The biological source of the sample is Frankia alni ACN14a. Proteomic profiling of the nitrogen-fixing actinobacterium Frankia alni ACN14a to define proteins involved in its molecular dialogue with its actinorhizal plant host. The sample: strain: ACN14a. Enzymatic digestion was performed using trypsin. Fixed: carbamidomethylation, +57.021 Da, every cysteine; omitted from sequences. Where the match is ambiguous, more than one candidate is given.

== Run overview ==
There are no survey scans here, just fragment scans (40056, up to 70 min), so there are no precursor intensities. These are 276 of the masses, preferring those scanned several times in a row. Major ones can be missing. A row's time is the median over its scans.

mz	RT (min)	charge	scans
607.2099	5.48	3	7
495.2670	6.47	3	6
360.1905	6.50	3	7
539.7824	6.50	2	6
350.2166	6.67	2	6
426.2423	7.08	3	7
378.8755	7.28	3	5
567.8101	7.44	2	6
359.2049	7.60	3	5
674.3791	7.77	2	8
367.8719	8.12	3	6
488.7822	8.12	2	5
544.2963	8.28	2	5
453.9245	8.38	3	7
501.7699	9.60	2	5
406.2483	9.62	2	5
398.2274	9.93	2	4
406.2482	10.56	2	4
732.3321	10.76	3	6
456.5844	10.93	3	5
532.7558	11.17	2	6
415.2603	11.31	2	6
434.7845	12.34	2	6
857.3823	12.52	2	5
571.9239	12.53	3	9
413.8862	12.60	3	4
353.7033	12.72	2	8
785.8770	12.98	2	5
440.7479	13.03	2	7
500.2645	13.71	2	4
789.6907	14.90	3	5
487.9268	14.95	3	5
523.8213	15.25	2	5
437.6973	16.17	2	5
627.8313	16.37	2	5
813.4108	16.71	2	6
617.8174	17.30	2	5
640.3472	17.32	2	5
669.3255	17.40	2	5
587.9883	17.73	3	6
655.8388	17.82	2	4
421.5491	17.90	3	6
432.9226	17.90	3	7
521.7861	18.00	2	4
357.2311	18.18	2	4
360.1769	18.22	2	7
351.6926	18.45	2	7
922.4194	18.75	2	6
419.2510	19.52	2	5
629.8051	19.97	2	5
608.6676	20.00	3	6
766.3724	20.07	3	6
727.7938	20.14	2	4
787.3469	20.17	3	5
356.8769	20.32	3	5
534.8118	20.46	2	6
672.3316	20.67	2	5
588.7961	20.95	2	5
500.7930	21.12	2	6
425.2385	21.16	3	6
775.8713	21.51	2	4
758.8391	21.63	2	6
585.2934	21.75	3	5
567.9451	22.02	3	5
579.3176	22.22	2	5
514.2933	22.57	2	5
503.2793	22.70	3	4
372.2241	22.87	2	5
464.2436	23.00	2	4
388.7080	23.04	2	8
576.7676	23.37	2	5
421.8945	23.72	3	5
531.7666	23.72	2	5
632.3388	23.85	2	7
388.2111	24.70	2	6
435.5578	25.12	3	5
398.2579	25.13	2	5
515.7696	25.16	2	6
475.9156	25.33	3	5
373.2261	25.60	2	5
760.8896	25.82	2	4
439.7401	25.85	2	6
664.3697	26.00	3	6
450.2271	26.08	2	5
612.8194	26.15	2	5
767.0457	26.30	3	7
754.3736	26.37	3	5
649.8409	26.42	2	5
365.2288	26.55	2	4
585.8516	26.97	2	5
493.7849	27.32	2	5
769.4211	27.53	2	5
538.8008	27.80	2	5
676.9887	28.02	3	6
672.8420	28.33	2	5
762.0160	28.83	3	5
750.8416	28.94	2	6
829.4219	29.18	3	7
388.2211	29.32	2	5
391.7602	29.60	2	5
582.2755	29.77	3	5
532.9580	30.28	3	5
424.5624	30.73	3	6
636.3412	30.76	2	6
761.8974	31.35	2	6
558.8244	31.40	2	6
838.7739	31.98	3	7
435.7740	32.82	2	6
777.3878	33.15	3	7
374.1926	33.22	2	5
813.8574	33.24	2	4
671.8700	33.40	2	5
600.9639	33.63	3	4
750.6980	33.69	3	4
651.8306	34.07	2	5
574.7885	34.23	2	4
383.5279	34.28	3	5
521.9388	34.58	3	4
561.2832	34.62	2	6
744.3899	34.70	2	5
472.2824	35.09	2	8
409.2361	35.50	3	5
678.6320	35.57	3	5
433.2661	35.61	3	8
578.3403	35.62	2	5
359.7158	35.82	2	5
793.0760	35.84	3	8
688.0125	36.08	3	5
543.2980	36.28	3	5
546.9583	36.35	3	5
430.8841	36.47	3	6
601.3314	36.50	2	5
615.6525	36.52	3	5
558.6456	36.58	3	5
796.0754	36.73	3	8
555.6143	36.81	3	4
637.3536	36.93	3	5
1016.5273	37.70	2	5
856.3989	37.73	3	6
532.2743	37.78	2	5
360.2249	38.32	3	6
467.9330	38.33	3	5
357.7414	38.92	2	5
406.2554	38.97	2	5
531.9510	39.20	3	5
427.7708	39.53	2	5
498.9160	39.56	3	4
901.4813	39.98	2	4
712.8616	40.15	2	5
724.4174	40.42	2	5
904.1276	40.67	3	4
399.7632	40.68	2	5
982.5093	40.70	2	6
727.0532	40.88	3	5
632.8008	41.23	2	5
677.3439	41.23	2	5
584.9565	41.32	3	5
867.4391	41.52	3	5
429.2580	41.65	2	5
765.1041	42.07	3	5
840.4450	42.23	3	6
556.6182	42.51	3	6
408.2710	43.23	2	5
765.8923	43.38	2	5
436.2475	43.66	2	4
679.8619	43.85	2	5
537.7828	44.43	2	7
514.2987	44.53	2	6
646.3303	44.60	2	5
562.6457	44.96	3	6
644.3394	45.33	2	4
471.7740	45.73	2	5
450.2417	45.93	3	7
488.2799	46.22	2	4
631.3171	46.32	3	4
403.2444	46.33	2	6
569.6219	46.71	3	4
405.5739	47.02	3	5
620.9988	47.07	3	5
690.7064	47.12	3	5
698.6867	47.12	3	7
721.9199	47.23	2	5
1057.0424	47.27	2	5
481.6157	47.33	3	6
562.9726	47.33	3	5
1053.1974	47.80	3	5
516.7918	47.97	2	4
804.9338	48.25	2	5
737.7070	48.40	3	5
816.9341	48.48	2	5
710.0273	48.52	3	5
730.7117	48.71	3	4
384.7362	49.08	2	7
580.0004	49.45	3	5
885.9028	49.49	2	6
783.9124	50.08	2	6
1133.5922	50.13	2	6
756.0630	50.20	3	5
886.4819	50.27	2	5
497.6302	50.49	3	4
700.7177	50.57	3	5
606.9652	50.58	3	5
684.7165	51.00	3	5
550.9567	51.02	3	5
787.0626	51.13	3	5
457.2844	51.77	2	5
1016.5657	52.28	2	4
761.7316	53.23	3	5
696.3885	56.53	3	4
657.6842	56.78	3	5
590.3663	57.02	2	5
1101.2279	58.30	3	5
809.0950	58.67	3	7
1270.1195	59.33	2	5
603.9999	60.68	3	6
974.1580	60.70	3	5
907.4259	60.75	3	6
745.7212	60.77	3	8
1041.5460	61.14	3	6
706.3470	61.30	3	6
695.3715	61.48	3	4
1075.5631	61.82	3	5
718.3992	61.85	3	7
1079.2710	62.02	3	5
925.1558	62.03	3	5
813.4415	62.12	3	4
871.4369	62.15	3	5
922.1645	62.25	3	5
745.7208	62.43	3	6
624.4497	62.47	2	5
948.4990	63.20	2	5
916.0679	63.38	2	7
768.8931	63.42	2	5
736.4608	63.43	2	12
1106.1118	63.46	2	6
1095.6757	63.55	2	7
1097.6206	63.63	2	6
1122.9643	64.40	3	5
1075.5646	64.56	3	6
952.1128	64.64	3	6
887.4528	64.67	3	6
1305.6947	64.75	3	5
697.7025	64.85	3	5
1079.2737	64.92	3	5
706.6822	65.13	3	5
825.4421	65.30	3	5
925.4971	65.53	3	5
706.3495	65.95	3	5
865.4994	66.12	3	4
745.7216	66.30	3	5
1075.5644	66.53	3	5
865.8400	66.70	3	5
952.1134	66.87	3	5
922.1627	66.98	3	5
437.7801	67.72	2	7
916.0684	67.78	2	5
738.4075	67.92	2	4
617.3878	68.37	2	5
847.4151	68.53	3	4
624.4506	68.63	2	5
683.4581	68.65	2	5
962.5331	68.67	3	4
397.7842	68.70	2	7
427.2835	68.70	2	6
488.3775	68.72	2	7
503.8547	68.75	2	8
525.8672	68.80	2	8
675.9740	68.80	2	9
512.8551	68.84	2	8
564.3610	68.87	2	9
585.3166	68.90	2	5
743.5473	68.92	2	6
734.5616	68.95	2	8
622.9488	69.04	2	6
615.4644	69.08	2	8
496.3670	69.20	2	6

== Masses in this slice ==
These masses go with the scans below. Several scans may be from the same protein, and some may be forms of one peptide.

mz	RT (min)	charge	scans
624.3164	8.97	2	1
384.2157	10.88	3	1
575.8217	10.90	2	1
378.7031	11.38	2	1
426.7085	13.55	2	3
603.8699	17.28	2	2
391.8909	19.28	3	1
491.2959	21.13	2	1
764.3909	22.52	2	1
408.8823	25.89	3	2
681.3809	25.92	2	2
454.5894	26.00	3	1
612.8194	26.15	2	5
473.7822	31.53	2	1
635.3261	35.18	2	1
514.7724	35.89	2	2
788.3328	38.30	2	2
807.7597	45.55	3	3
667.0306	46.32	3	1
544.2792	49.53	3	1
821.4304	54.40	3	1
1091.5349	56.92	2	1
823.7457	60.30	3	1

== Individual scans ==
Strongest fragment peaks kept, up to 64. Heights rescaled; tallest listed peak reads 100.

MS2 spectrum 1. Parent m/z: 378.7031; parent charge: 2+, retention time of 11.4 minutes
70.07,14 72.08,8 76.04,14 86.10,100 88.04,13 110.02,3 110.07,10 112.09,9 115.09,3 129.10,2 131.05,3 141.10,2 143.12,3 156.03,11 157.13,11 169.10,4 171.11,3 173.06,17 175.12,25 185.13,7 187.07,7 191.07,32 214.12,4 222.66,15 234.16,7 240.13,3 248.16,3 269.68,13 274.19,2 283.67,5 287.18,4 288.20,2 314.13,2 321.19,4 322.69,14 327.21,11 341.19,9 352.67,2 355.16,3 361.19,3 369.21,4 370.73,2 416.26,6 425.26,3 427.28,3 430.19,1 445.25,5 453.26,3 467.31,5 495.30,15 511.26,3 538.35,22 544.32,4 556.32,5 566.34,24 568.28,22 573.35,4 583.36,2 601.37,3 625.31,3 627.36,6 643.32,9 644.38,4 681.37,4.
Peak annotations: y1 = 76.04 | y2 = 191.07 | y5 = 430.19 | y7 = 643.32 | b2 = 171.11 | b3 = 327.21 | b5 = 495.30 | b5^2 = 248.16 | b6 = 566.34 | b6^2 = 283.67 | b7 = 681.37 | b7^2 = 341.19 | y2-H2O = 173.06 | y6-H2O = 568.28 | y7-H2O = 625.31 | a2 = 143.12 | a5 = 467.31 | a6 = 538.35 | PA-CO internal = 141.10 | PA internal = 169.10 | AD internal = 187.07 | PAA internal = 240.13 | PAAD internal = 355.16 | immonium P = 70.07 | immonium L/I = 86.10 | immonium D = 88.04 | immonium R-NH3 = 112.09
Best match: LGRPAADG
Reliability: 99%

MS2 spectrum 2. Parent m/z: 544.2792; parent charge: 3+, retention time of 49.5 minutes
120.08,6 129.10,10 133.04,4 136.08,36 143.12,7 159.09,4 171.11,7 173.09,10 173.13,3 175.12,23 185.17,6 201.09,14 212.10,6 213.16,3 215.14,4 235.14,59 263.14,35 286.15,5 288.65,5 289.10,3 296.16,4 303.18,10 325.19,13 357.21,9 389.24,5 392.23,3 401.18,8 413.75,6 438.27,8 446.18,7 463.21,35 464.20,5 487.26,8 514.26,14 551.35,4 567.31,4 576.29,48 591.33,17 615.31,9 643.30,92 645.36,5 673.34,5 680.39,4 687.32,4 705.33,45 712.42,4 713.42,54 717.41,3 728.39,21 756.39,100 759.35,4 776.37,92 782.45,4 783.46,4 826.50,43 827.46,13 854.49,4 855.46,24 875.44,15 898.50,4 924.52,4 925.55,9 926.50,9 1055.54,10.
Peak annotations: y1 = 175.12 | y2 = 303.18 | y3 = 463.21 | y4 = 576.29 | y4^2 = 288.65 | y5 = 705.33 | y6 = 776.37 | y7 = 875.44 | b3 = 401.18 | b4 = 514.26 | b5 = 643.30 | b6 = 756.39 | b7 = 855.46 | b8 = 926.50 | b9 = 1055.54 | y2-NH3 = 286.15 | y3-NH3 = 446.18 | y5-H2O = 687.32 | y6-NH3 = 759.35 | a5 = 615.31 | a6 = 728.39 | a7 = 827.46 | a8 = 898.50 | VA-CO internal = 143.12 | VA internal = 171.11 | AE-CO internal = 173.09 | LV-CO internal = 185.17 | AE internal = 201.09 | LV internal = 213.16 | CQ internal = 289.10 | immonium C(cam) = 133.04
Best match: RDELELVAELCQR
Reliability: 99%

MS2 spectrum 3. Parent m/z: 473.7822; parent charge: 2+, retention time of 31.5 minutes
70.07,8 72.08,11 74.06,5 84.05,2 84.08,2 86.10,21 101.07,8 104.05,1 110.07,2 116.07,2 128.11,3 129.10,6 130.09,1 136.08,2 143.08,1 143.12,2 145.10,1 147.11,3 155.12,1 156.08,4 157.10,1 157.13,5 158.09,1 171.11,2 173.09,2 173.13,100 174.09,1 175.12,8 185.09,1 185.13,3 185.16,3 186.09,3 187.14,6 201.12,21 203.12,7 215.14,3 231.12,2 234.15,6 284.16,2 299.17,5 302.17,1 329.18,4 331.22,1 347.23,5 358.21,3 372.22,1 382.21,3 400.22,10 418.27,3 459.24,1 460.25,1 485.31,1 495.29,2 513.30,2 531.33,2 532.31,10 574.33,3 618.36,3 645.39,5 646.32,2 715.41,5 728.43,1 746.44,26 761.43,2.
Peak annotations: y1 = 147.11 | y2 = 234.15 | y3 = 347.23 | y4 = 418.27 | y5 = 532.31 | y6 = 645.39 | y7 = 746.44 | b2 = 201.12 | b3 = 302.17 | y1-H2O = 129.10 | y1-NH3 = 130.09 | y7-H2O = 728.43 | b3-H2O = 284.16 | a1 = 74.06 | a2 = 173.13 | AL-CO internal = 157.13 | NA-CO internal = 158.09 | AL internal = 185.13 | NA internal = 186.09 | TI-CO internal = 187.14 | TI internal = 215.14 | INA internal = 299.17 | TIN internal = 329.18 | TINA internal = 400.22 | immonium V = 72.08 | immonium K-NH3 = 84.08 | immonium L/I = 86.10
Best match: TVTINALSK
Reliability: 99%

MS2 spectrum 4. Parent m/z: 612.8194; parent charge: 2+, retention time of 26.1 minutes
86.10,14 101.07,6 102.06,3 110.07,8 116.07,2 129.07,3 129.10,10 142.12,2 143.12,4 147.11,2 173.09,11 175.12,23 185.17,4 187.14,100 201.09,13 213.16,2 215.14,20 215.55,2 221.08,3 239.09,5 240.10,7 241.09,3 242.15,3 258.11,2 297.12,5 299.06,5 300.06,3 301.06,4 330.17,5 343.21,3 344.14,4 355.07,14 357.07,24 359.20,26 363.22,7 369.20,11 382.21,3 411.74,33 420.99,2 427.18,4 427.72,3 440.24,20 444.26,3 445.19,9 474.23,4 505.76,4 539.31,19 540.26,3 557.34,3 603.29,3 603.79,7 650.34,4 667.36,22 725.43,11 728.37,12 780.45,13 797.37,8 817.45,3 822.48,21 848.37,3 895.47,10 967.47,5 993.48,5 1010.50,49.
Peak annotations: y1 = 175.12 | y3 = 369.20 | y4 = 440.24 | y5 = 539.31 | y6 = 667.36 | y7 = 780.45 | y8 = 895.47 | y9 = 1010.50 | y9^2 = 505.76 | b2 = 215.14 | b3 = 330.17 | b4 = 445.19 | y6-NH3 = 650.34 | y9-NH3 = 993.48 | b4-H2O = 427.18 | a2 = 187.14 | AG internal = 129.07 | LQ internal = 242.15 | IDD internal = 344.14 | immonium L/I = 86.10 | immonium Q = 101.07 | immonium H = 110.07
Best match: TIDDLQVAGHR
Reliability: 99%
Probably co-isolated: AESDPPALTPAR/2 at m/z 612.81, with b2 = 201.09 | y3 = 343.21 | y4 = 444.26 | y5 = 557.34 | y7 = 725.43 | y8 = 822.48

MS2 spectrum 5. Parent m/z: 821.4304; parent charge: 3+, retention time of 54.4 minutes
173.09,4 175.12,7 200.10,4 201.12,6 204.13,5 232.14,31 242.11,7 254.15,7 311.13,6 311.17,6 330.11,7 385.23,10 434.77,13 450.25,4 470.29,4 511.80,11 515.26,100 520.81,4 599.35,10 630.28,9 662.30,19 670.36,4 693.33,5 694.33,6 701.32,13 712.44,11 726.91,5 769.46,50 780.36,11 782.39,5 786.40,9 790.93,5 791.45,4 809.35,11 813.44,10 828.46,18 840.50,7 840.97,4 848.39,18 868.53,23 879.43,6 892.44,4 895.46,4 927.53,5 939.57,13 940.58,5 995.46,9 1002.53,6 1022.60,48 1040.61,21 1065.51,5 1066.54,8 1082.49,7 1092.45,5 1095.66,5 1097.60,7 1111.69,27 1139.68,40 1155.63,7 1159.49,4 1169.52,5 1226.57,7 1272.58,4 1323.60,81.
Peak annotations: y1 = 175.12 | y2 = 232.14 | y5 = 515.26 | y6 = 630.28 | y7 = 701.32 | y8 = 848.39 | y9 = 995.46 | y10 = 1082.49 | y11 = 1169.52 | y13 = 1323.60 | y13^2 = 662.30 | b5 = 599.35 | b6 = 712.44 | b7 = 769.46 | b7^2 = 385.23 | b8 = 868.53 | b8^2 = 434.77 | b9 = 939.57 | b9^2 = 470.29 | b10 = 1040.61 | b10^2 = 520.81 | b11 = 1139.68 | b10-H2O = 1022.60 | b10-H2O^2 = 511.80 | a11 = 1111.69 | AT internal = 173.09 | VT internal = 201.12 | PGS internal = 242.11 | VPG internal = 254.15
Best match: RLVTEIGVATVPGSSFFADPADGR
Reliability: 99%

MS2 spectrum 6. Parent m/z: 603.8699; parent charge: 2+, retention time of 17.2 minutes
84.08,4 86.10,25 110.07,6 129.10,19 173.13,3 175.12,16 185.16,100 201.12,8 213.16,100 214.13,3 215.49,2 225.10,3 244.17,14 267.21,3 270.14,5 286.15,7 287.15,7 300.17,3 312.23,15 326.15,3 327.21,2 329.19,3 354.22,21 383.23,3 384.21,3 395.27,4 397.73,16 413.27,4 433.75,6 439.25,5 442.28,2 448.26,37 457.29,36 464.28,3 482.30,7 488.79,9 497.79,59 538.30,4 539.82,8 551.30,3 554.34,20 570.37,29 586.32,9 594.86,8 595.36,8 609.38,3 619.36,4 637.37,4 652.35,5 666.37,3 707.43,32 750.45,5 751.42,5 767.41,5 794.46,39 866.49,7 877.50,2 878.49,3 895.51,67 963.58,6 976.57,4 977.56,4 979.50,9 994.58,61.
Peak annotations: y2 = 244.17 | y4 = 457.29 | y5 = 570.37 | y6 = 707.43 | y6^2 = 354.22 | y7 = 794.46 | y7^2 = 397.73 | y8 = 895.51 | y8^2 = 448.26 | y9 = 994.58 | y9^2 = 497.79 | y10^2 = 554.34 | b2 = 213.16 | b3 = 312.23 | b4 = 413.27 | b6 = 637.37 | b7 = 750.45 | b9 = 963.58 | b9^2 = 482.30 | y1-H2O = 129.10 | y8-H2O = 877.50 | y8-NH3 = 878.49 | y8-H2O^2 = 439.25 | y9-H2O = 976.57 | y9-NH3 = 977.56 | y9-H2O^2 = 488.79 | b4-H2O = 395.27 | b6-H2O = 619.36 | a2 = 185.16 | a6 = 609.38 | precursor-H2O^2 = 594.86 | VT-CO internal = 173.13 | VT internal = 201.12 | GR internal = 214.13 | SH internal = 225.10 | TSH internal = 326.15 | LGR internal = 327.21 | immonium K-NH3 = 84.08 | immonium L/I = 86.10 | immonium H = 110.07 | precursor-H2O^2 iso1 = 595.36
Best match: VIVTSHLGRPK
Reliability: 99%

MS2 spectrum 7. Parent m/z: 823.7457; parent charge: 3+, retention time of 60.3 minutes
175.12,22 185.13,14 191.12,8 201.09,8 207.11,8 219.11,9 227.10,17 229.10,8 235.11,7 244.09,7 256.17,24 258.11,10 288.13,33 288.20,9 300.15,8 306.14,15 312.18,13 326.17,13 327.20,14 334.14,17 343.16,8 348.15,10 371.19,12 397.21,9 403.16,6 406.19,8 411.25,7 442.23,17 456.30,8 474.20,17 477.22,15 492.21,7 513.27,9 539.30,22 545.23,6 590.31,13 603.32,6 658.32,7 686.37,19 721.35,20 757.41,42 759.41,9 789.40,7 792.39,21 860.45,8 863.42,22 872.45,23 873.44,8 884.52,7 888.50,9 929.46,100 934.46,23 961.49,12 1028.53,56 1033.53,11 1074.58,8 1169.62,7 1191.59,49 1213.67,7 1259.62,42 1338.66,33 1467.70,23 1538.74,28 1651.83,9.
Peak annotations: y1 = 175.12 | y2 = 312.18 | y3 = 411.25 | y5 = 539.30 | y6 = 686.37 | y7 = 757.41 | y9 = 929.46 | y10 = 1028.53 | y11 = 1191.59 | y12 = 1338.66 | y13 = 1467.70 | y14 = 1538.74 | y15 = 1651.83 | b3 = 306.14 | b5 = 492.21 | b3-H2O = 288.13 | b5-H2O = 474.20 | b7-H2O = 658.32 | AL internal = 185.13 | FA-CO internal = 191.12 | AE internal = 201.09 | SF-CO internal = 207.11 | FA internal = 219.11 | SF internal = 235.11 | GDA internal = 244.09 | ALA internal = 256.17 | ADA internal = 258.11 | DAL internal = 300.15 | ALAA internal = 327.20 | FAD internal = 334.14 | VGDA internal = 343.16 | AEF internal = 348.15 | ADAL internal = 371.19
Best match: ASFADALAALAEFYVGDAFGAVHR
Reliability: 99%

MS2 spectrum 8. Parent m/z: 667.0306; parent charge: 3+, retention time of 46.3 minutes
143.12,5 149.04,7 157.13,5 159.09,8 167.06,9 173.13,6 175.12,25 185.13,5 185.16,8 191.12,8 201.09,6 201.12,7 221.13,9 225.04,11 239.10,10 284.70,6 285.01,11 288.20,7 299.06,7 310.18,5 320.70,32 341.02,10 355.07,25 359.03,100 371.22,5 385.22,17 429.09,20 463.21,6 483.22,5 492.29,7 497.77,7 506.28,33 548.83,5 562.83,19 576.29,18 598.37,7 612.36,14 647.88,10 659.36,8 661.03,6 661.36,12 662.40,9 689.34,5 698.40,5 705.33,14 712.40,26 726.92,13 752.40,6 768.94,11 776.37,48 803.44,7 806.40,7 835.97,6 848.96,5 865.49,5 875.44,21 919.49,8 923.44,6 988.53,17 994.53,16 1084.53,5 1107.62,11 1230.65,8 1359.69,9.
Relative to scan 2, this peptide measures about 368.25 Da heavier. Recurring here: scan 2's y1, y3, y4, y5, y6 and y7.
Peak annotations: y1 = 175.12 | y3 = 463.21 | y4 = 576.29 | y5 = 705.33 | y6 = 776.37 | y7 = 875.44 | y8 = 988.53 | y10 = 1230.65 | y11 = 1359.69 | b5^2 = 320.70 | b6^2 = 385.22 | b8^2 = 506.28 | b9^2 = 562.83 | b10^2 = 612.36 | b11^2 = 647.88 | b12^2 = 712.40 | b13^2 = 768.94 | b14^2 = 848.96 | b6-NH3 = 752.40 | b7-NH3 = 865.49 | b8-NH3 = 994.53 | b8-NH3^2 = 497.77 | b9-NH3 = 1107.62 | a2 = 185.16 | precursor-H2O^3 = 661.03 | precursor-NH3^3 = 661.36 | AE internal = 201.09
Best match: VLRRDELELVAELCQR
Reliability: 99%

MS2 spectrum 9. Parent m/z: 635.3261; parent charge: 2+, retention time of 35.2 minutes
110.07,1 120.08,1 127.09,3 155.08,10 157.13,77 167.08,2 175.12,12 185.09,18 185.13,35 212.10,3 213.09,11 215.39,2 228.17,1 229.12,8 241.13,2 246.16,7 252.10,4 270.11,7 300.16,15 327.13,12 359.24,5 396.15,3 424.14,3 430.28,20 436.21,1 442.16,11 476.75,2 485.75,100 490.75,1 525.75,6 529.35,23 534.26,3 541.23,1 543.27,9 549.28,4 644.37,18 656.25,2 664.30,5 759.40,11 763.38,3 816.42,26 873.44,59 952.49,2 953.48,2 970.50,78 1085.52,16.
Peak annotations: y1 = 175.12 | y2 = 246.16 | y3 = 359.24 | y4 = 430.28 | y5 = 529.35 | y6 = 644.37 | y7 = 759.40 | y8 = 816.42 | y9 = 873.44 | y10 = 970.50 | y10^2 = 485.75 | y11 = 1085.52 | y11^2 = 543.27 | b2 = 185.13 | b3 = 300.16 | y10-H2O = 952.49 | y10-H2O^2 = 476.75 | y11-H2O^2 = 534.26 | a2 = 157.13 | PG-CO internal = 127.09 | PG internal = 155.08 | DP-CO internal = 185.09 | PGG internal = 212.10 | DP internal = 213.09 | ID internal = 229.12 | DPG internal = 270.11 | DPGG internal = 327.13 | PGGDD internal = 442.16 | PGGDDV internal = 541.23
Best match: AIDPGGDDVALAR
Reliability: 99%

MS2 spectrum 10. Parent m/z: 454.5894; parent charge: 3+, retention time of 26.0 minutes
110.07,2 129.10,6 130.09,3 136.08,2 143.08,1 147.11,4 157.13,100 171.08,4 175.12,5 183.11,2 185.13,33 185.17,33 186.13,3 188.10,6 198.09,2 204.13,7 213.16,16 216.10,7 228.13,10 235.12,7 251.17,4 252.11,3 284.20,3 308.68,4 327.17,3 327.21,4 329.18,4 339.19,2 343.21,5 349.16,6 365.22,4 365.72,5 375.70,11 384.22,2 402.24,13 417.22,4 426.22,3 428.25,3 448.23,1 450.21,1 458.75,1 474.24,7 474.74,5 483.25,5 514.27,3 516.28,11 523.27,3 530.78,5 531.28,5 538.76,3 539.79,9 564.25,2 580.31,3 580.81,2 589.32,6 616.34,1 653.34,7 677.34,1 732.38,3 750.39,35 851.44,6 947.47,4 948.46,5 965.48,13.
Peak annotations: y1 = 147.11 | y2 = 204.13 | y4 = 402.24 | y5 = 516.28 | y6 = 653.34 | y6^2 = 327.17 | y7 = 750.39 | y7^2 = 375.70 | y8 = 851.44 | y8^2 = 426.22 | y9 = 965.48 | y9^2 = 483.25 | y10^2 = 539.79 | y11^2 = 589.32 | b2 = 185.13 | b3 = 284.20 | y1-H2O = 129.10 | y1-NH3 = 130.09 | y4-H2O = 384.22 | y7-H2O = 732.38 | y8-H2O^2 = 417.22 | y9-H2O = 947.47 | y9-NH3 = 948.46 | y9-H2O^2 = 474.24 | y9-NH3^2 = 474.74 | y10-H2O^2 = 530.78 | y10-NH3^2 = 531.28 | y11-H2O^2 = 580.31 | y11-NH3^2 = 580.81 | a2 = 157.13 | IV-CO internal = 185.17 | NT-CO internal = 188.10 | NT-H2O internal = 198.09 | IV internal = 213.16 | NT internal = 216.10 | LN internal = 228.13 | PH internal = 235.12 | HN internal = 252.11 | LNT internal = 329.18 | PHN internal = 349.16 | VLNT internal = 428.25 | NTPH internal = 450.21 | immonium H = 110.07
Best match: AIVLNTPHNPTGK
Reliability: 99%

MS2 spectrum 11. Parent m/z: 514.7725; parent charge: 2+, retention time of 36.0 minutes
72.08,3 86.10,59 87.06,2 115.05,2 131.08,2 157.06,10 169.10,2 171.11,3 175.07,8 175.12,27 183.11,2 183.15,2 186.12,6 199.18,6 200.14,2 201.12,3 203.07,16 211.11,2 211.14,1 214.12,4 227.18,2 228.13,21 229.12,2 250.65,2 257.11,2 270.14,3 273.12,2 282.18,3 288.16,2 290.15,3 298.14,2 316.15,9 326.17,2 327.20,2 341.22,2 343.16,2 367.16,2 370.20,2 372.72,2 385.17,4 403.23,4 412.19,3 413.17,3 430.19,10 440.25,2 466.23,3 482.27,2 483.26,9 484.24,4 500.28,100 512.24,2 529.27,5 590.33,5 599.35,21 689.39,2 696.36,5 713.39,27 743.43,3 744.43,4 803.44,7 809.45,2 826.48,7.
Peak annotations: y1 = 175.12 | y2 = 290.15 | y3 = 403.23 | y4 = 500.28 | y4^2 = 250.65 | y5 = 599.35 | y6 = 713.39 | y7 = 826.48 | b2 = 203.07 | b3 = 316.15 | b4 = 430.19 | b5 = 529.27 | y2-NH3 = 273.12 | y4-H2O = 482.27 | y4-NH3 = 483.26 | y6-NH3 = 696.36 | y7-NH3 = 809.45 | b3-H2O = 298.14 | b4-H2O = 412.19 | b4-NH3 = 413.17 | b5-NH3 = 512.24 | a2 = 175.07 | a3 = 288.16 | PL-CO internal = 183.15 | NV-CO internal = 186.12 | LN-CO internal = 200.14 | DL-CO internal = 201.12 | PL internal = 211.14 | NV internal = 214.12 | LN internal = 228.13 | DL internal = 229.12 | PLD internal = 326.17 | LNV internal = 327.20 | DLN internal = 343.16 | immonium V = 72.08 | immonium L/I = 86.10 | immonium N = 87.06
Best match: SDLNVPLDR
Reliability: 99%
Probably co-isolated: ILNVSSGLAR/2 at m/z 515.31, with b2 = 227.18 | b3 = 341.22 | y6 = 590.33 | y7 = 689.39 | y8 = 803.44

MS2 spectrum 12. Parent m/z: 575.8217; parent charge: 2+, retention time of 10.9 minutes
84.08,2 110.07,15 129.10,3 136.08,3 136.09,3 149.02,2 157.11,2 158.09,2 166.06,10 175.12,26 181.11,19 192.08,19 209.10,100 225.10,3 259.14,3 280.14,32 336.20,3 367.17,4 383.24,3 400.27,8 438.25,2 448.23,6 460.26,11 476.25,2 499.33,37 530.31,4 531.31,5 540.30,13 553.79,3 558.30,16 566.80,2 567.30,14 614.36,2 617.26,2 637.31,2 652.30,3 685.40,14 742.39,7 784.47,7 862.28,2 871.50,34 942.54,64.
Peak annotations: y1 = 175.12 | y3 = 400.27 | y4 = 499.33 | y5 = 614.36 | y6 = 685.40 | y7 = 784.47 | y8 = 871.50 | y9 = 942.54 | y10^2 = 540.30 | b2 = 209.10 | b3 = 280.14 | b4 = 367.17 | b7 = 652.30 | y1-H2O = 157.11 | y1-NH3 = 158.09 | y3-NH3 = 383.24 | b5-H2O = 448.23 | a2 = 181.11 | immonium K-NH3 = 84.08 | immonium H = 110.07
Best match: AHASVADVPKR
Reliability: 99%

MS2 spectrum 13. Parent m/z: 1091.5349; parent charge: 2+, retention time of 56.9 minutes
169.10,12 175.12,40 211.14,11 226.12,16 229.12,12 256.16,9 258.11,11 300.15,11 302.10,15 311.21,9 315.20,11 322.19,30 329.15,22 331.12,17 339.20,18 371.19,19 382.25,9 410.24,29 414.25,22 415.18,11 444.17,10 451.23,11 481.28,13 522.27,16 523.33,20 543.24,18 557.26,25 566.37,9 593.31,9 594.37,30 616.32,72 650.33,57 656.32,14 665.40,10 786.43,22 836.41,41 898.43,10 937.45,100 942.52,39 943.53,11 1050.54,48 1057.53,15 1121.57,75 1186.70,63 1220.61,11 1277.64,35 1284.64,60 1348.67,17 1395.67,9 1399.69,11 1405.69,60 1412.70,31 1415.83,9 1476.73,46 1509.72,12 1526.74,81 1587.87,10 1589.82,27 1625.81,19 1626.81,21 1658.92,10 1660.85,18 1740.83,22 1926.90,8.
Peak annotations: y1 = 175.12 | y2 = 322.19 | y3 = 451.23 | y4 = 522.27 | y5 = 593.31 | y6 = 650.33 | y7 = 836.41 | y8 = 937.45 | y9 = 1050.54 | y10 = 1121.57 | y11 = 1284.64 | y12 = 1412.70 | y13 = 1526.74 | y14 = 1625.81 | y15 = 1740.83 | y17 = 1926.90 | b3 = 256.16 | b4 = 371.19 | b6 = 557.26 | b7 = 656.32 | b9 = 898.43 | y12-NH3 = 1395.67 | y13-NH3 = 1509.72 | ID internal = 229.12 | AID internal = 300.15 | DAD internal = 302.10 | DVN internal = 329.15 | IDAD internal = 415.18 | y14 iso1 = 1626.81
Best match: AAIDADVNQYAITWGAAEFR
Reliability: 99%

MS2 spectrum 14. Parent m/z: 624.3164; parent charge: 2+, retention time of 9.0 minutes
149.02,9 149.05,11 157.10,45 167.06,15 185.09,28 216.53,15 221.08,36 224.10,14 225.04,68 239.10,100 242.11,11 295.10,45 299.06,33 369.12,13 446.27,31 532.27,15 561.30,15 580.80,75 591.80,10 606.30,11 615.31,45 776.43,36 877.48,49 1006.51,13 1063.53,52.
Peak annotations: y4 = 446.27 | y5 = 561.30 | y7 = 776.43 | y8 = 877.48 | y9 = 1006.51 | y10 = 1063.53 | y10^2 = 532.27 | y11^2 = 580.80 | b2 = 185.09 | b3 = 242.11 | b3-H2O = 224.10 | a2 = 157.10 | precursor-H2O^2 = 615.31
Best match: SPGETSKDAVTR
Reliability: 99%

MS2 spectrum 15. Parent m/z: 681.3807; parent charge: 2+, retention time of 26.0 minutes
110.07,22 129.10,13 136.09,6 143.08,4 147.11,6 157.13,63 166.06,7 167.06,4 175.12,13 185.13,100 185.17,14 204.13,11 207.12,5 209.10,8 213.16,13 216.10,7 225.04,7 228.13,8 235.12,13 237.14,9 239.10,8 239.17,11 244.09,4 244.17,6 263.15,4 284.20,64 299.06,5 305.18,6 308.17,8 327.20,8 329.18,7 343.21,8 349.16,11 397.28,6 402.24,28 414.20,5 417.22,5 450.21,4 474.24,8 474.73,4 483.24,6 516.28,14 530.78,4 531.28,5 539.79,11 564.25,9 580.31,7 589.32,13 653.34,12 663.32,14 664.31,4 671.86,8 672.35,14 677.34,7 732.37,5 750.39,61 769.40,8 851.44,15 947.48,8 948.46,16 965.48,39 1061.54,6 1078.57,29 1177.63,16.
The same neutral mass as scan 10, in a different charge state and at about the same time. Recurring here: that scan's y5, y6, y7, y8, y9, y9^2, y10^2 and y11^2.
Peak annotations: y1 = 147.11 | y2 = 204.13 | y3 = 305.18 | y4 = 402.24 | y5 = 516.28 | y6 = 653.34 | y7 = 750.39 | y8 = 851.44 | y9 = 965.48 | y9^2 = 483.24 | y10 = 1078.57 | y10^2 = 539.79 | y11 = 1177.63 | y11^2 = 589.32 | b2 = 185.13 | b3 = 284.20 | b4 = 397.28 | y1-H2O = 129.10 | y7-H2O = 732.37 | y8-H2O^2 = 417.22 | y9-H2O = 947.48 | y9-H2O^2 = 474.24 | y9-NH3^2 = 474.73 | y10-NH3 = 1061.54 | y10-H2O^2 = 530.78 | y10-NH3^2 = 531.28 | y11-H2O^2 = 580.31 | a2 = 157.13 | IV-CO internal = 185.17 | PH-CO internal = 207.12 | IV internal = 213.16 | NT internal = 216.10 | LN internal = 228.13 | PH internal = 235.12 | VLN internal = 327.20 | LNT internal = 329.18 | PHN internal = 349.16 | NTPH internal = 450.21 | immonium H = 110.07
Best match: AIVLNTPHNPTGK
Reliability: 99%

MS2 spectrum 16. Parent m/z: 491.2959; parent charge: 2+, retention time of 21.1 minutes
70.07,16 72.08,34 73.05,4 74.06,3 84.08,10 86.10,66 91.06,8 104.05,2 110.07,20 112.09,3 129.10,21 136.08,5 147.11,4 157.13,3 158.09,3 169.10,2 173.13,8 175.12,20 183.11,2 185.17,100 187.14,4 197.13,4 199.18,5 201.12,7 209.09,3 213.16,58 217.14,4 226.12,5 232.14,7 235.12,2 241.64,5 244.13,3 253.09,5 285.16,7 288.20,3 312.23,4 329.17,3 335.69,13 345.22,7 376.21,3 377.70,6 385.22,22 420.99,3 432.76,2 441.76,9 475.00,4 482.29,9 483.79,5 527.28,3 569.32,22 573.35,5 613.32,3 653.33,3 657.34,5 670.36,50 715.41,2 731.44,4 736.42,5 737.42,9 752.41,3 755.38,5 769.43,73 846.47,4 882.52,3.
Compared with scan 6, the neutral mass is about 225.15 Da lighter. Recurring here: that scan's b2 and b3. Shifted by that mass, divided by the ion's charge: scan 6's y4 to 232.14 (y2 here), y5 to 345.22 (y3 here), y6 to 482.29 (y4 here), y6^2 to 241.64 (y4^2 here), y7 to 569.32 (y5 here).
Peak annotations: y1 = 175.12 | y2 = 232.14 | y3 = 345.22 | y4 = 482.29 | y4^2 = 241.64 | y5 = 569.32 | y5^2 = 285.16 | y6 = 670.36 | y6^2 = 335.69 | y7 = 769.43 | y7^2 = 385.22 | y8 = 882.52 | y8^2 = 441.76 | b2 = 213.16 | b3 = 312.23 | y1-NH3 = 158.09 | y6-NH3 = 653.33 | y7-NH3 = 752.41 | y7-H2O^2 = 376.21 | y8-H2O^2 = 432.76 | a2 = 185.17 | VT-CO internal = 173.13 | VT-H2O internal = 183.11 | VT internal = 201.12 | immonium V = 72.08 | immonium T = 74.06 | immonium L/I = 86.10 | immonium H = 110.07 | immonium R-NH3 = 112.09
Best match: VIVTSHLGR
Reliability: 99%

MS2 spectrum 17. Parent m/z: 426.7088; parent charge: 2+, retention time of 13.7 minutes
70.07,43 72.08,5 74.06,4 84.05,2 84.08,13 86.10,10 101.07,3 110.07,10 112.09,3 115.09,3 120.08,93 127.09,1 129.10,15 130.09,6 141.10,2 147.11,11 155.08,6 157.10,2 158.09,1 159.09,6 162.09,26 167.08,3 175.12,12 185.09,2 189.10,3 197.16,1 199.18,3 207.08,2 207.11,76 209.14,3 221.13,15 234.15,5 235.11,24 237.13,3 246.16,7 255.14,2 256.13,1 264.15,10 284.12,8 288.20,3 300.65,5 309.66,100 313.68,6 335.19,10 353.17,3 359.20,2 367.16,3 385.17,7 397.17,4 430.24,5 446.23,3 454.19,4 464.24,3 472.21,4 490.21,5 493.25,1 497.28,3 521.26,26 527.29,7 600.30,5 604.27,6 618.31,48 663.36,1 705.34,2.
Peak annotations: y1 = 147.11 | y2 = 234.15 | y3 = 335.19 | y4 = 464.24 | y5 = 521.26 | y6 = 618.31 | y6^2 = 309.66 | y7 = 705.34 | y7^2 = 353.17 | b2 = 235.11 | y1-H2O = 129.10 | y1-NH3 = 130.09 | y4-H2O = 446.23 | y6-H2O = 600.30 | y6-H2O^2 = 300.65 | a2 = 207.11 | PG-CO internal = 127.09 | PG internal = 155.08 | SP-CO internal = 157.10 | SP-H2O internal = 167.08 | SP internal = 185.09 | PGE internal = 284.12 | PGET internal = 385.17 | PGETS internal = 472.21 | immonium P = 70.07 | immonium T = 74.06 | immonium E-H2O = 84.05 | immonium K-NH3 = 84.08 | immonium F = 120.08
Best match: FSPGETSK
Reliability: 99%

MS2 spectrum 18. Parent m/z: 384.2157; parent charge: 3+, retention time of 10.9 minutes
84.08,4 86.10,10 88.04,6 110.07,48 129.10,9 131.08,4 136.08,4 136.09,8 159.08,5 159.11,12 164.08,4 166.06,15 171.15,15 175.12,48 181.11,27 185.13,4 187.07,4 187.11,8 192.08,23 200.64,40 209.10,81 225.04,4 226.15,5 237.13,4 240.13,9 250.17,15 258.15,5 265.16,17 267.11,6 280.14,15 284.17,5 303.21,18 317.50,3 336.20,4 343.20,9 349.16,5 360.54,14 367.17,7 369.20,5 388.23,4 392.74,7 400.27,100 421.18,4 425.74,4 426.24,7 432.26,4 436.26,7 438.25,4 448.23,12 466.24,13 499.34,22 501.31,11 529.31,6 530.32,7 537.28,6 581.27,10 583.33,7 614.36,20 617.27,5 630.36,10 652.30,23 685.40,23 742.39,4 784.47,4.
The same neutral mass as scan 12, in a different charge state and at about the same time. Shared peaks include scan 12's b4, b7, y1, y3, y4, y5, y6 and y7.
Peak annotations: y1 = 175.12 | y2 = 303.21 | y3 = 400.27 | y3^2 = 200.64 | y4 = 499.34 | y4^2 = 250.17 | y5 = 614.36 | y6 = 685.40 | y6^2 = 343.20 | y7 = 784.47 | y7^2 = 392.74 | y8^2 = 436.26 | y10^3 = 360.54 | b2 = 209.10 | b3 = 280.14 | b4 = 367.17 | b5 = 466.24 | b6 = 537.28 | b7 = 652.30 | b4-H2O = 349.16 | b5-H2O = 448.23 | a2 = 181.11 | a5 = 438.25 | AS-CO internal = 131.08 | AS internal = 159.08 | SV-CO internal = 159.11 | AD internal = 187.07 | SV internal = 187.11 | PK internal = 226.15 | ASV-H2O internal = 240.13 | ASV internal = 258.15 | immonium K-NH3 = 84.08 | immonium D = 88.04 | immonium H = 110.07
Best match: AHASVADVPKR
Reliability: 99%

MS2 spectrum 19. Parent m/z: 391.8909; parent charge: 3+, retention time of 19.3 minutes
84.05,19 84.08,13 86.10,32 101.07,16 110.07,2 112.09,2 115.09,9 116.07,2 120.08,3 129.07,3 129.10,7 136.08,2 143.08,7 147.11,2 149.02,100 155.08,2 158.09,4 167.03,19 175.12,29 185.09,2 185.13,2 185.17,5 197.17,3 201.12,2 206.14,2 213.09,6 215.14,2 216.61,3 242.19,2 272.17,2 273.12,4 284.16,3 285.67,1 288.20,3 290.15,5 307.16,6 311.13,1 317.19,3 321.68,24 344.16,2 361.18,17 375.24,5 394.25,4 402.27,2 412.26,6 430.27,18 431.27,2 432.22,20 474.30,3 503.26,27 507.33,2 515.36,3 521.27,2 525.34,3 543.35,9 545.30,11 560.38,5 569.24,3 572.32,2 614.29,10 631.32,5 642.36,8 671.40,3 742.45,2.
Peak annotations: y1 = 175.12 | y2 = 290.15 | y3 = 361.18 | y4 = 432.22 | y4^2 = 216.61 | y5 = 503.26 | y6 = 631.32 | b2 = 242.19 | b5 = 543.35 | b6 = 671.40 | b7 = 742.45 | y1-NH3 = 158.09 | y2-NH3 = 273.12 | y3-NH3 = 344.16 | y6-NH3 = 614.29 | y6-H2O^2 = 307.16 | b4-H2O = 412.26 | b5-H2O = 525.34 | a5 = 515.36 | immonium Q-NH3 = 84.05 | immonium K-NH3 = 84.08 | immonium L/I = 86.10 | immonium Q = 101.07 | immonium R-NH3 = 112.09
Best match: KLSTLQAAADR
Reliability: 99%

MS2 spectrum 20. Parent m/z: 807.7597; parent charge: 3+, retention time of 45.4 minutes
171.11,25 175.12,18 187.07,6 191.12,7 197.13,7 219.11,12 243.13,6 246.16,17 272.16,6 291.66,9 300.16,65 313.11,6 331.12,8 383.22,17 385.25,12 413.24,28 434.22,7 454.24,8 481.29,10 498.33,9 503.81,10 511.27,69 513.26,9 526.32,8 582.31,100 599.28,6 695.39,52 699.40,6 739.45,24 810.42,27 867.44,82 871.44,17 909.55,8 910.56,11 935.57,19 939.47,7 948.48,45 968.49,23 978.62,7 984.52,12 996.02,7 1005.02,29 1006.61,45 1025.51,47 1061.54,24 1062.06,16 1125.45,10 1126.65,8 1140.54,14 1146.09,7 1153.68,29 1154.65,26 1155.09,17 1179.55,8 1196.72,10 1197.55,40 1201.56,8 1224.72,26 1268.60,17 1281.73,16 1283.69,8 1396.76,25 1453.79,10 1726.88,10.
Peak annotations: y1 = 175.12 | y2 = 246.16 | y3 = 383.22 | y5 = 511.27 | y6 = 582.31 | y6^2 = 291.66 | y7 = 695.39 | y8 = 810.42 | y9 = 867.44 | y9^2 = 434.22 | y10 = 968.49 | y11 = 1025.51 | y11^2 = 513.26 | y12 = 1140.54 | y13^2 = 599.28 | y14 = 1268.60 | y20^2 = 948.48 | y21^2 = 1005.02 | b2 = 171.11 | b3 = 300.16 | b4 = 413.24 | b5 = 526.32 | b7 = 739.45 | b9 = 935.57 | b10 = 1006.61 | b10^2 = 503.81 | b11 = 1153.68 | b12 = 1224.72 | b13 = 1281.73 | b14 = 1396.76 | b15 = 1453.79 | b18 = 1726.88 | y13-H2O = 1179.55 | y20-H2O^2 = 939.47 | y21-H2O^2 = 996.02 | y24-NH3^2 = 1146.09 | a3 = 272.16 | a4 = 385.25 | a5 = 498.33 | a12 = 1196.72 | GE internal = 187.07 | AF-CO internal = 191.12 | PV internal = 197.13 | AF internal = 219.11 | EL internal = 243.13 | GDGT internal = 331.12
Best match: LGELLGRPVAFAGDGTGDIAGAHAR
Reliability: 99%

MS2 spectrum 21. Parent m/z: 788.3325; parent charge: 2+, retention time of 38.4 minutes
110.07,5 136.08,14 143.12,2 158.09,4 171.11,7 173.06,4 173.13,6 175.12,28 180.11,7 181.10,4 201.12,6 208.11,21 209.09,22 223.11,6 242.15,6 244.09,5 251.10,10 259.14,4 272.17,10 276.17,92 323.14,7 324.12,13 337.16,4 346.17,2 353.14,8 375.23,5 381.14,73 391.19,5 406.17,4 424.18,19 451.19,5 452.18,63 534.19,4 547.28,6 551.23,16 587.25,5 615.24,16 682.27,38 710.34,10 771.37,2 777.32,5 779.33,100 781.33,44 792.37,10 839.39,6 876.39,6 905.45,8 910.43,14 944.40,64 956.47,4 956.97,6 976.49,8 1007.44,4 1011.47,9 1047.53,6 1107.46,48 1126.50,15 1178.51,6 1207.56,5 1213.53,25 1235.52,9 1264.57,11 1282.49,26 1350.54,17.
Peak annotations: y1 = 175.12 | y2 = 276.17 | y3 = 391.19 | y4 = 551.23 | y5 = 682.27 | y6 = 781.33 | y7 = 944.40 | y8 = 1107.46 | y9 = 1178.51 | y10 = 1235.52 | y11 = 1350.54 | y1-NH3 = 158.09 | y2-NH3 = 259.14 | y4-NH3 = 534.19 | b2-H2O = 208.11 | b2-NH3 = 209.09 | b3-H2O = 323.14 | b3-NH3 = 324.12 | b4-NH3 = 381.14 | b5-H2O = 451.19 | b5-NH3 = 452.18 | b6-NH3 = 615.24 | b7-H2O = 777.32 | b8-H2O = 876.39 | b11-H2O = 1282.49 | precursor-H2O^2 = 779.33 | DG internal = 173.06 | DGA internal = 244.09 | immonium Y = 136.08
Best match: QPDGAYYVMCDTR
Reliability: 99%
Probably co-isolated: YSISDTAEYGDVTR/2 at m/z 788.86, with b2 = 251.10 | y3 = 375.23 | y5 = 547.28 | y6 = 710.34 | y7 = 839.39 | y8 = 910.43 | y9 = 1011.47 | y10 = 1126.50 | y11 = 1213.53

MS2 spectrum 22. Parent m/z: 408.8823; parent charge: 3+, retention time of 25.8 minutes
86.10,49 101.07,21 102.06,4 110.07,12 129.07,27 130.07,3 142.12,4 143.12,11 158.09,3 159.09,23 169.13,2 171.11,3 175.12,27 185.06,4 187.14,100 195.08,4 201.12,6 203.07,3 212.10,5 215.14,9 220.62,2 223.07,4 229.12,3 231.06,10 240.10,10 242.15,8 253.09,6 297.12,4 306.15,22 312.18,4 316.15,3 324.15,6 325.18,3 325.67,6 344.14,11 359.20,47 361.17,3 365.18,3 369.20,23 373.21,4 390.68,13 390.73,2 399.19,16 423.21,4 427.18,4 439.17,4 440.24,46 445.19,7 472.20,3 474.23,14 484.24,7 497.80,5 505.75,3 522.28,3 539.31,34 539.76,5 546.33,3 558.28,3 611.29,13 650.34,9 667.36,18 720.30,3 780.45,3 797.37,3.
Same neutral mass as scan 4, in a different charge state and at about the same time. The peaks in common include that scan's b4, y1, y3, y4, y5, y6, y7 and y9^2.
Peak annotations: y1 = 175.12 | y2 = 312.18 | y3 = 369.20 | y4 = 440.24 | y4^2 = 220.62 | y5 = 539.31 | y6 = 667.36 | y7 = 780.45 | y7^2 = 390.73 | y9^2 = 505.75 | b2 = 215.14 | b4 = 445.19 | b5 = 558.28 | y1-NH3 = 158.09 | y4-NH3 = 423.21 | y5-NH3 = 522.28 | y6-NH3 = 650.34 | y6-NH3^2 = 325.67 | b4-H2O = 427.18 | a2 = 187.14 | AG internal = 129.07 | VA-CO internal = 143.12 | VA internal = 171.11 | ID-CO internal = 201.12 | DD-CO internal = 203.07 | ID internal = 229.12 | DD internal = 231.06 | LQ internal = 242.15 | IDD internal = 344.14 | DDLQ internal = 472.20 | immonium L/I = 86.10 | immonium Q = 101.07 | immonium H = 110.07
Best match: TIDDLQVAGHR
Reliability: 99%

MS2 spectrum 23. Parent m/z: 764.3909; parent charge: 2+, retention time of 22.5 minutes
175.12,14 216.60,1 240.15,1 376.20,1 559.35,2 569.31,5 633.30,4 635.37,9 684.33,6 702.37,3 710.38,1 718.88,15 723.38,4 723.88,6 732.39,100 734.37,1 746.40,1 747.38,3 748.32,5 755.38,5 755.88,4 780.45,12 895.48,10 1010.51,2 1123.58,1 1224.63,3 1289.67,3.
Against scan 22, the neutral mass is about 303.14 Da heavier. Recurring here: scan 22's y1 and y7. Shifted by that mass: scan 22's b4 to 748.32 (b6 here).
Peak annotations: y1 = 175.12 | y7 = 780.45 | y8 = 895.48 | y9 = 1010.51 | y10 = 1123.58 | y11 = 1224.63 | b5 = 633.30 | b6 = 748.32 | b2-CH4SO = 240.15 | b5-CH4SO = 569.31 | b6-CH4SO = 684.33 | precursor-CH4SO^2 = 732.39 | precursor-H2O^2 = 755.38 | precursor-NH3^2 = 755.88
Best match: M(+15.99)RTIDDLQVAGHR
Reliability: 99%

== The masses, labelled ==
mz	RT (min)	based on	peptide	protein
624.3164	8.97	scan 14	SPGETSKDAVTR	pgk
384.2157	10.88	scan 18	AHASVADVPKR	pgk
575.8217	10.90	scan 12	AHASVADVPKR	pgk
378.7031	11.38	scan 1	LGRPAADG	Transaminase (Q0RCY4)
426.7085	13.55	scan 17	FSPGETSK	pgk
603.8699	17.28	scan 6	VIVTSHLGRPK	pgk
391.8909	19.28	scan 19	KLSTLQAAADR	Transaminase (Q0RCY4)
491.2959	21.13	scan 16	VIVTSHLGR	pgk
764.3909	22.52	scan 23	M(+15.99)RTIDDLQVAGHR	pgk
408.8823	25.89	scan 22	TIDDLQVAGHR	pgk
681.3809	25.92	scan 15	AIVLNTPHNPTGK	Transaminase (Q0RCY4)
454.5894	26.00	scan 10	AIVLNTPHNPTGK	Transaminase (Q0RCY4)
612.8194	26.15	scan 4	TIDDLQVAGHR	pgk
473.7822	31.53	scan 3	TVTINALSK	Transaminase (Q0RCY4)
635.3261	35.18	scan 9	AIDPGGDDVALAR	Transaminase (Q0RCY4)
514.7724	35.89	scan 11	SDLNVPLDR	pgk
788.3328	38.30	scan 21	QPDGAYYVMCDTR	Transaminase (Q0RCY4)
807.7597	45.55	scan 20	LGELLGRPVAFAGDGTGDIAGAHAR	pgk
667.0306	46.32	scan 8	VLRRDELELVAELCQR	Transaminase (Q0RCY4)
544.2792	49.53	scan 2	RDELELVAELCQR	Transaminase (Q0RCY4)
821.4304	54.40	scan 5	RLVTEIGVATVPGSSFFADPADGR	Transaminase (Q0RCY4)
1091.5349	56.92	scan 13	AAIDADVNQYAITWGAAEFR	Transaminase (Q0RCY4)
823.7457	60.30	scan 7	ASFADALAALAEFYVGDAFGAVHR	pgk

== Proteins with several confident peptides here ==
- Scans 1, 2, 3, 5, 8, 9, 10, 13, 15, 19 and 21: 10 peptides of Transaminase (FRAAL6066, Q0RCY4). These scans cover residues 59-78, 172-200, 235-243, 322-371, 381-391 and 395-402 of its 402 residues.
- Scans 4, 6, 7, 11, 12, 14, 16, 17, 18, 20, 22 and 23: 10 peptides of Phosphoglycerate kinase (pgk, Q0RH06). These scans cover residues 1-13, 18-26, 56-66, 82-106 and 125-172 of its 400 residues.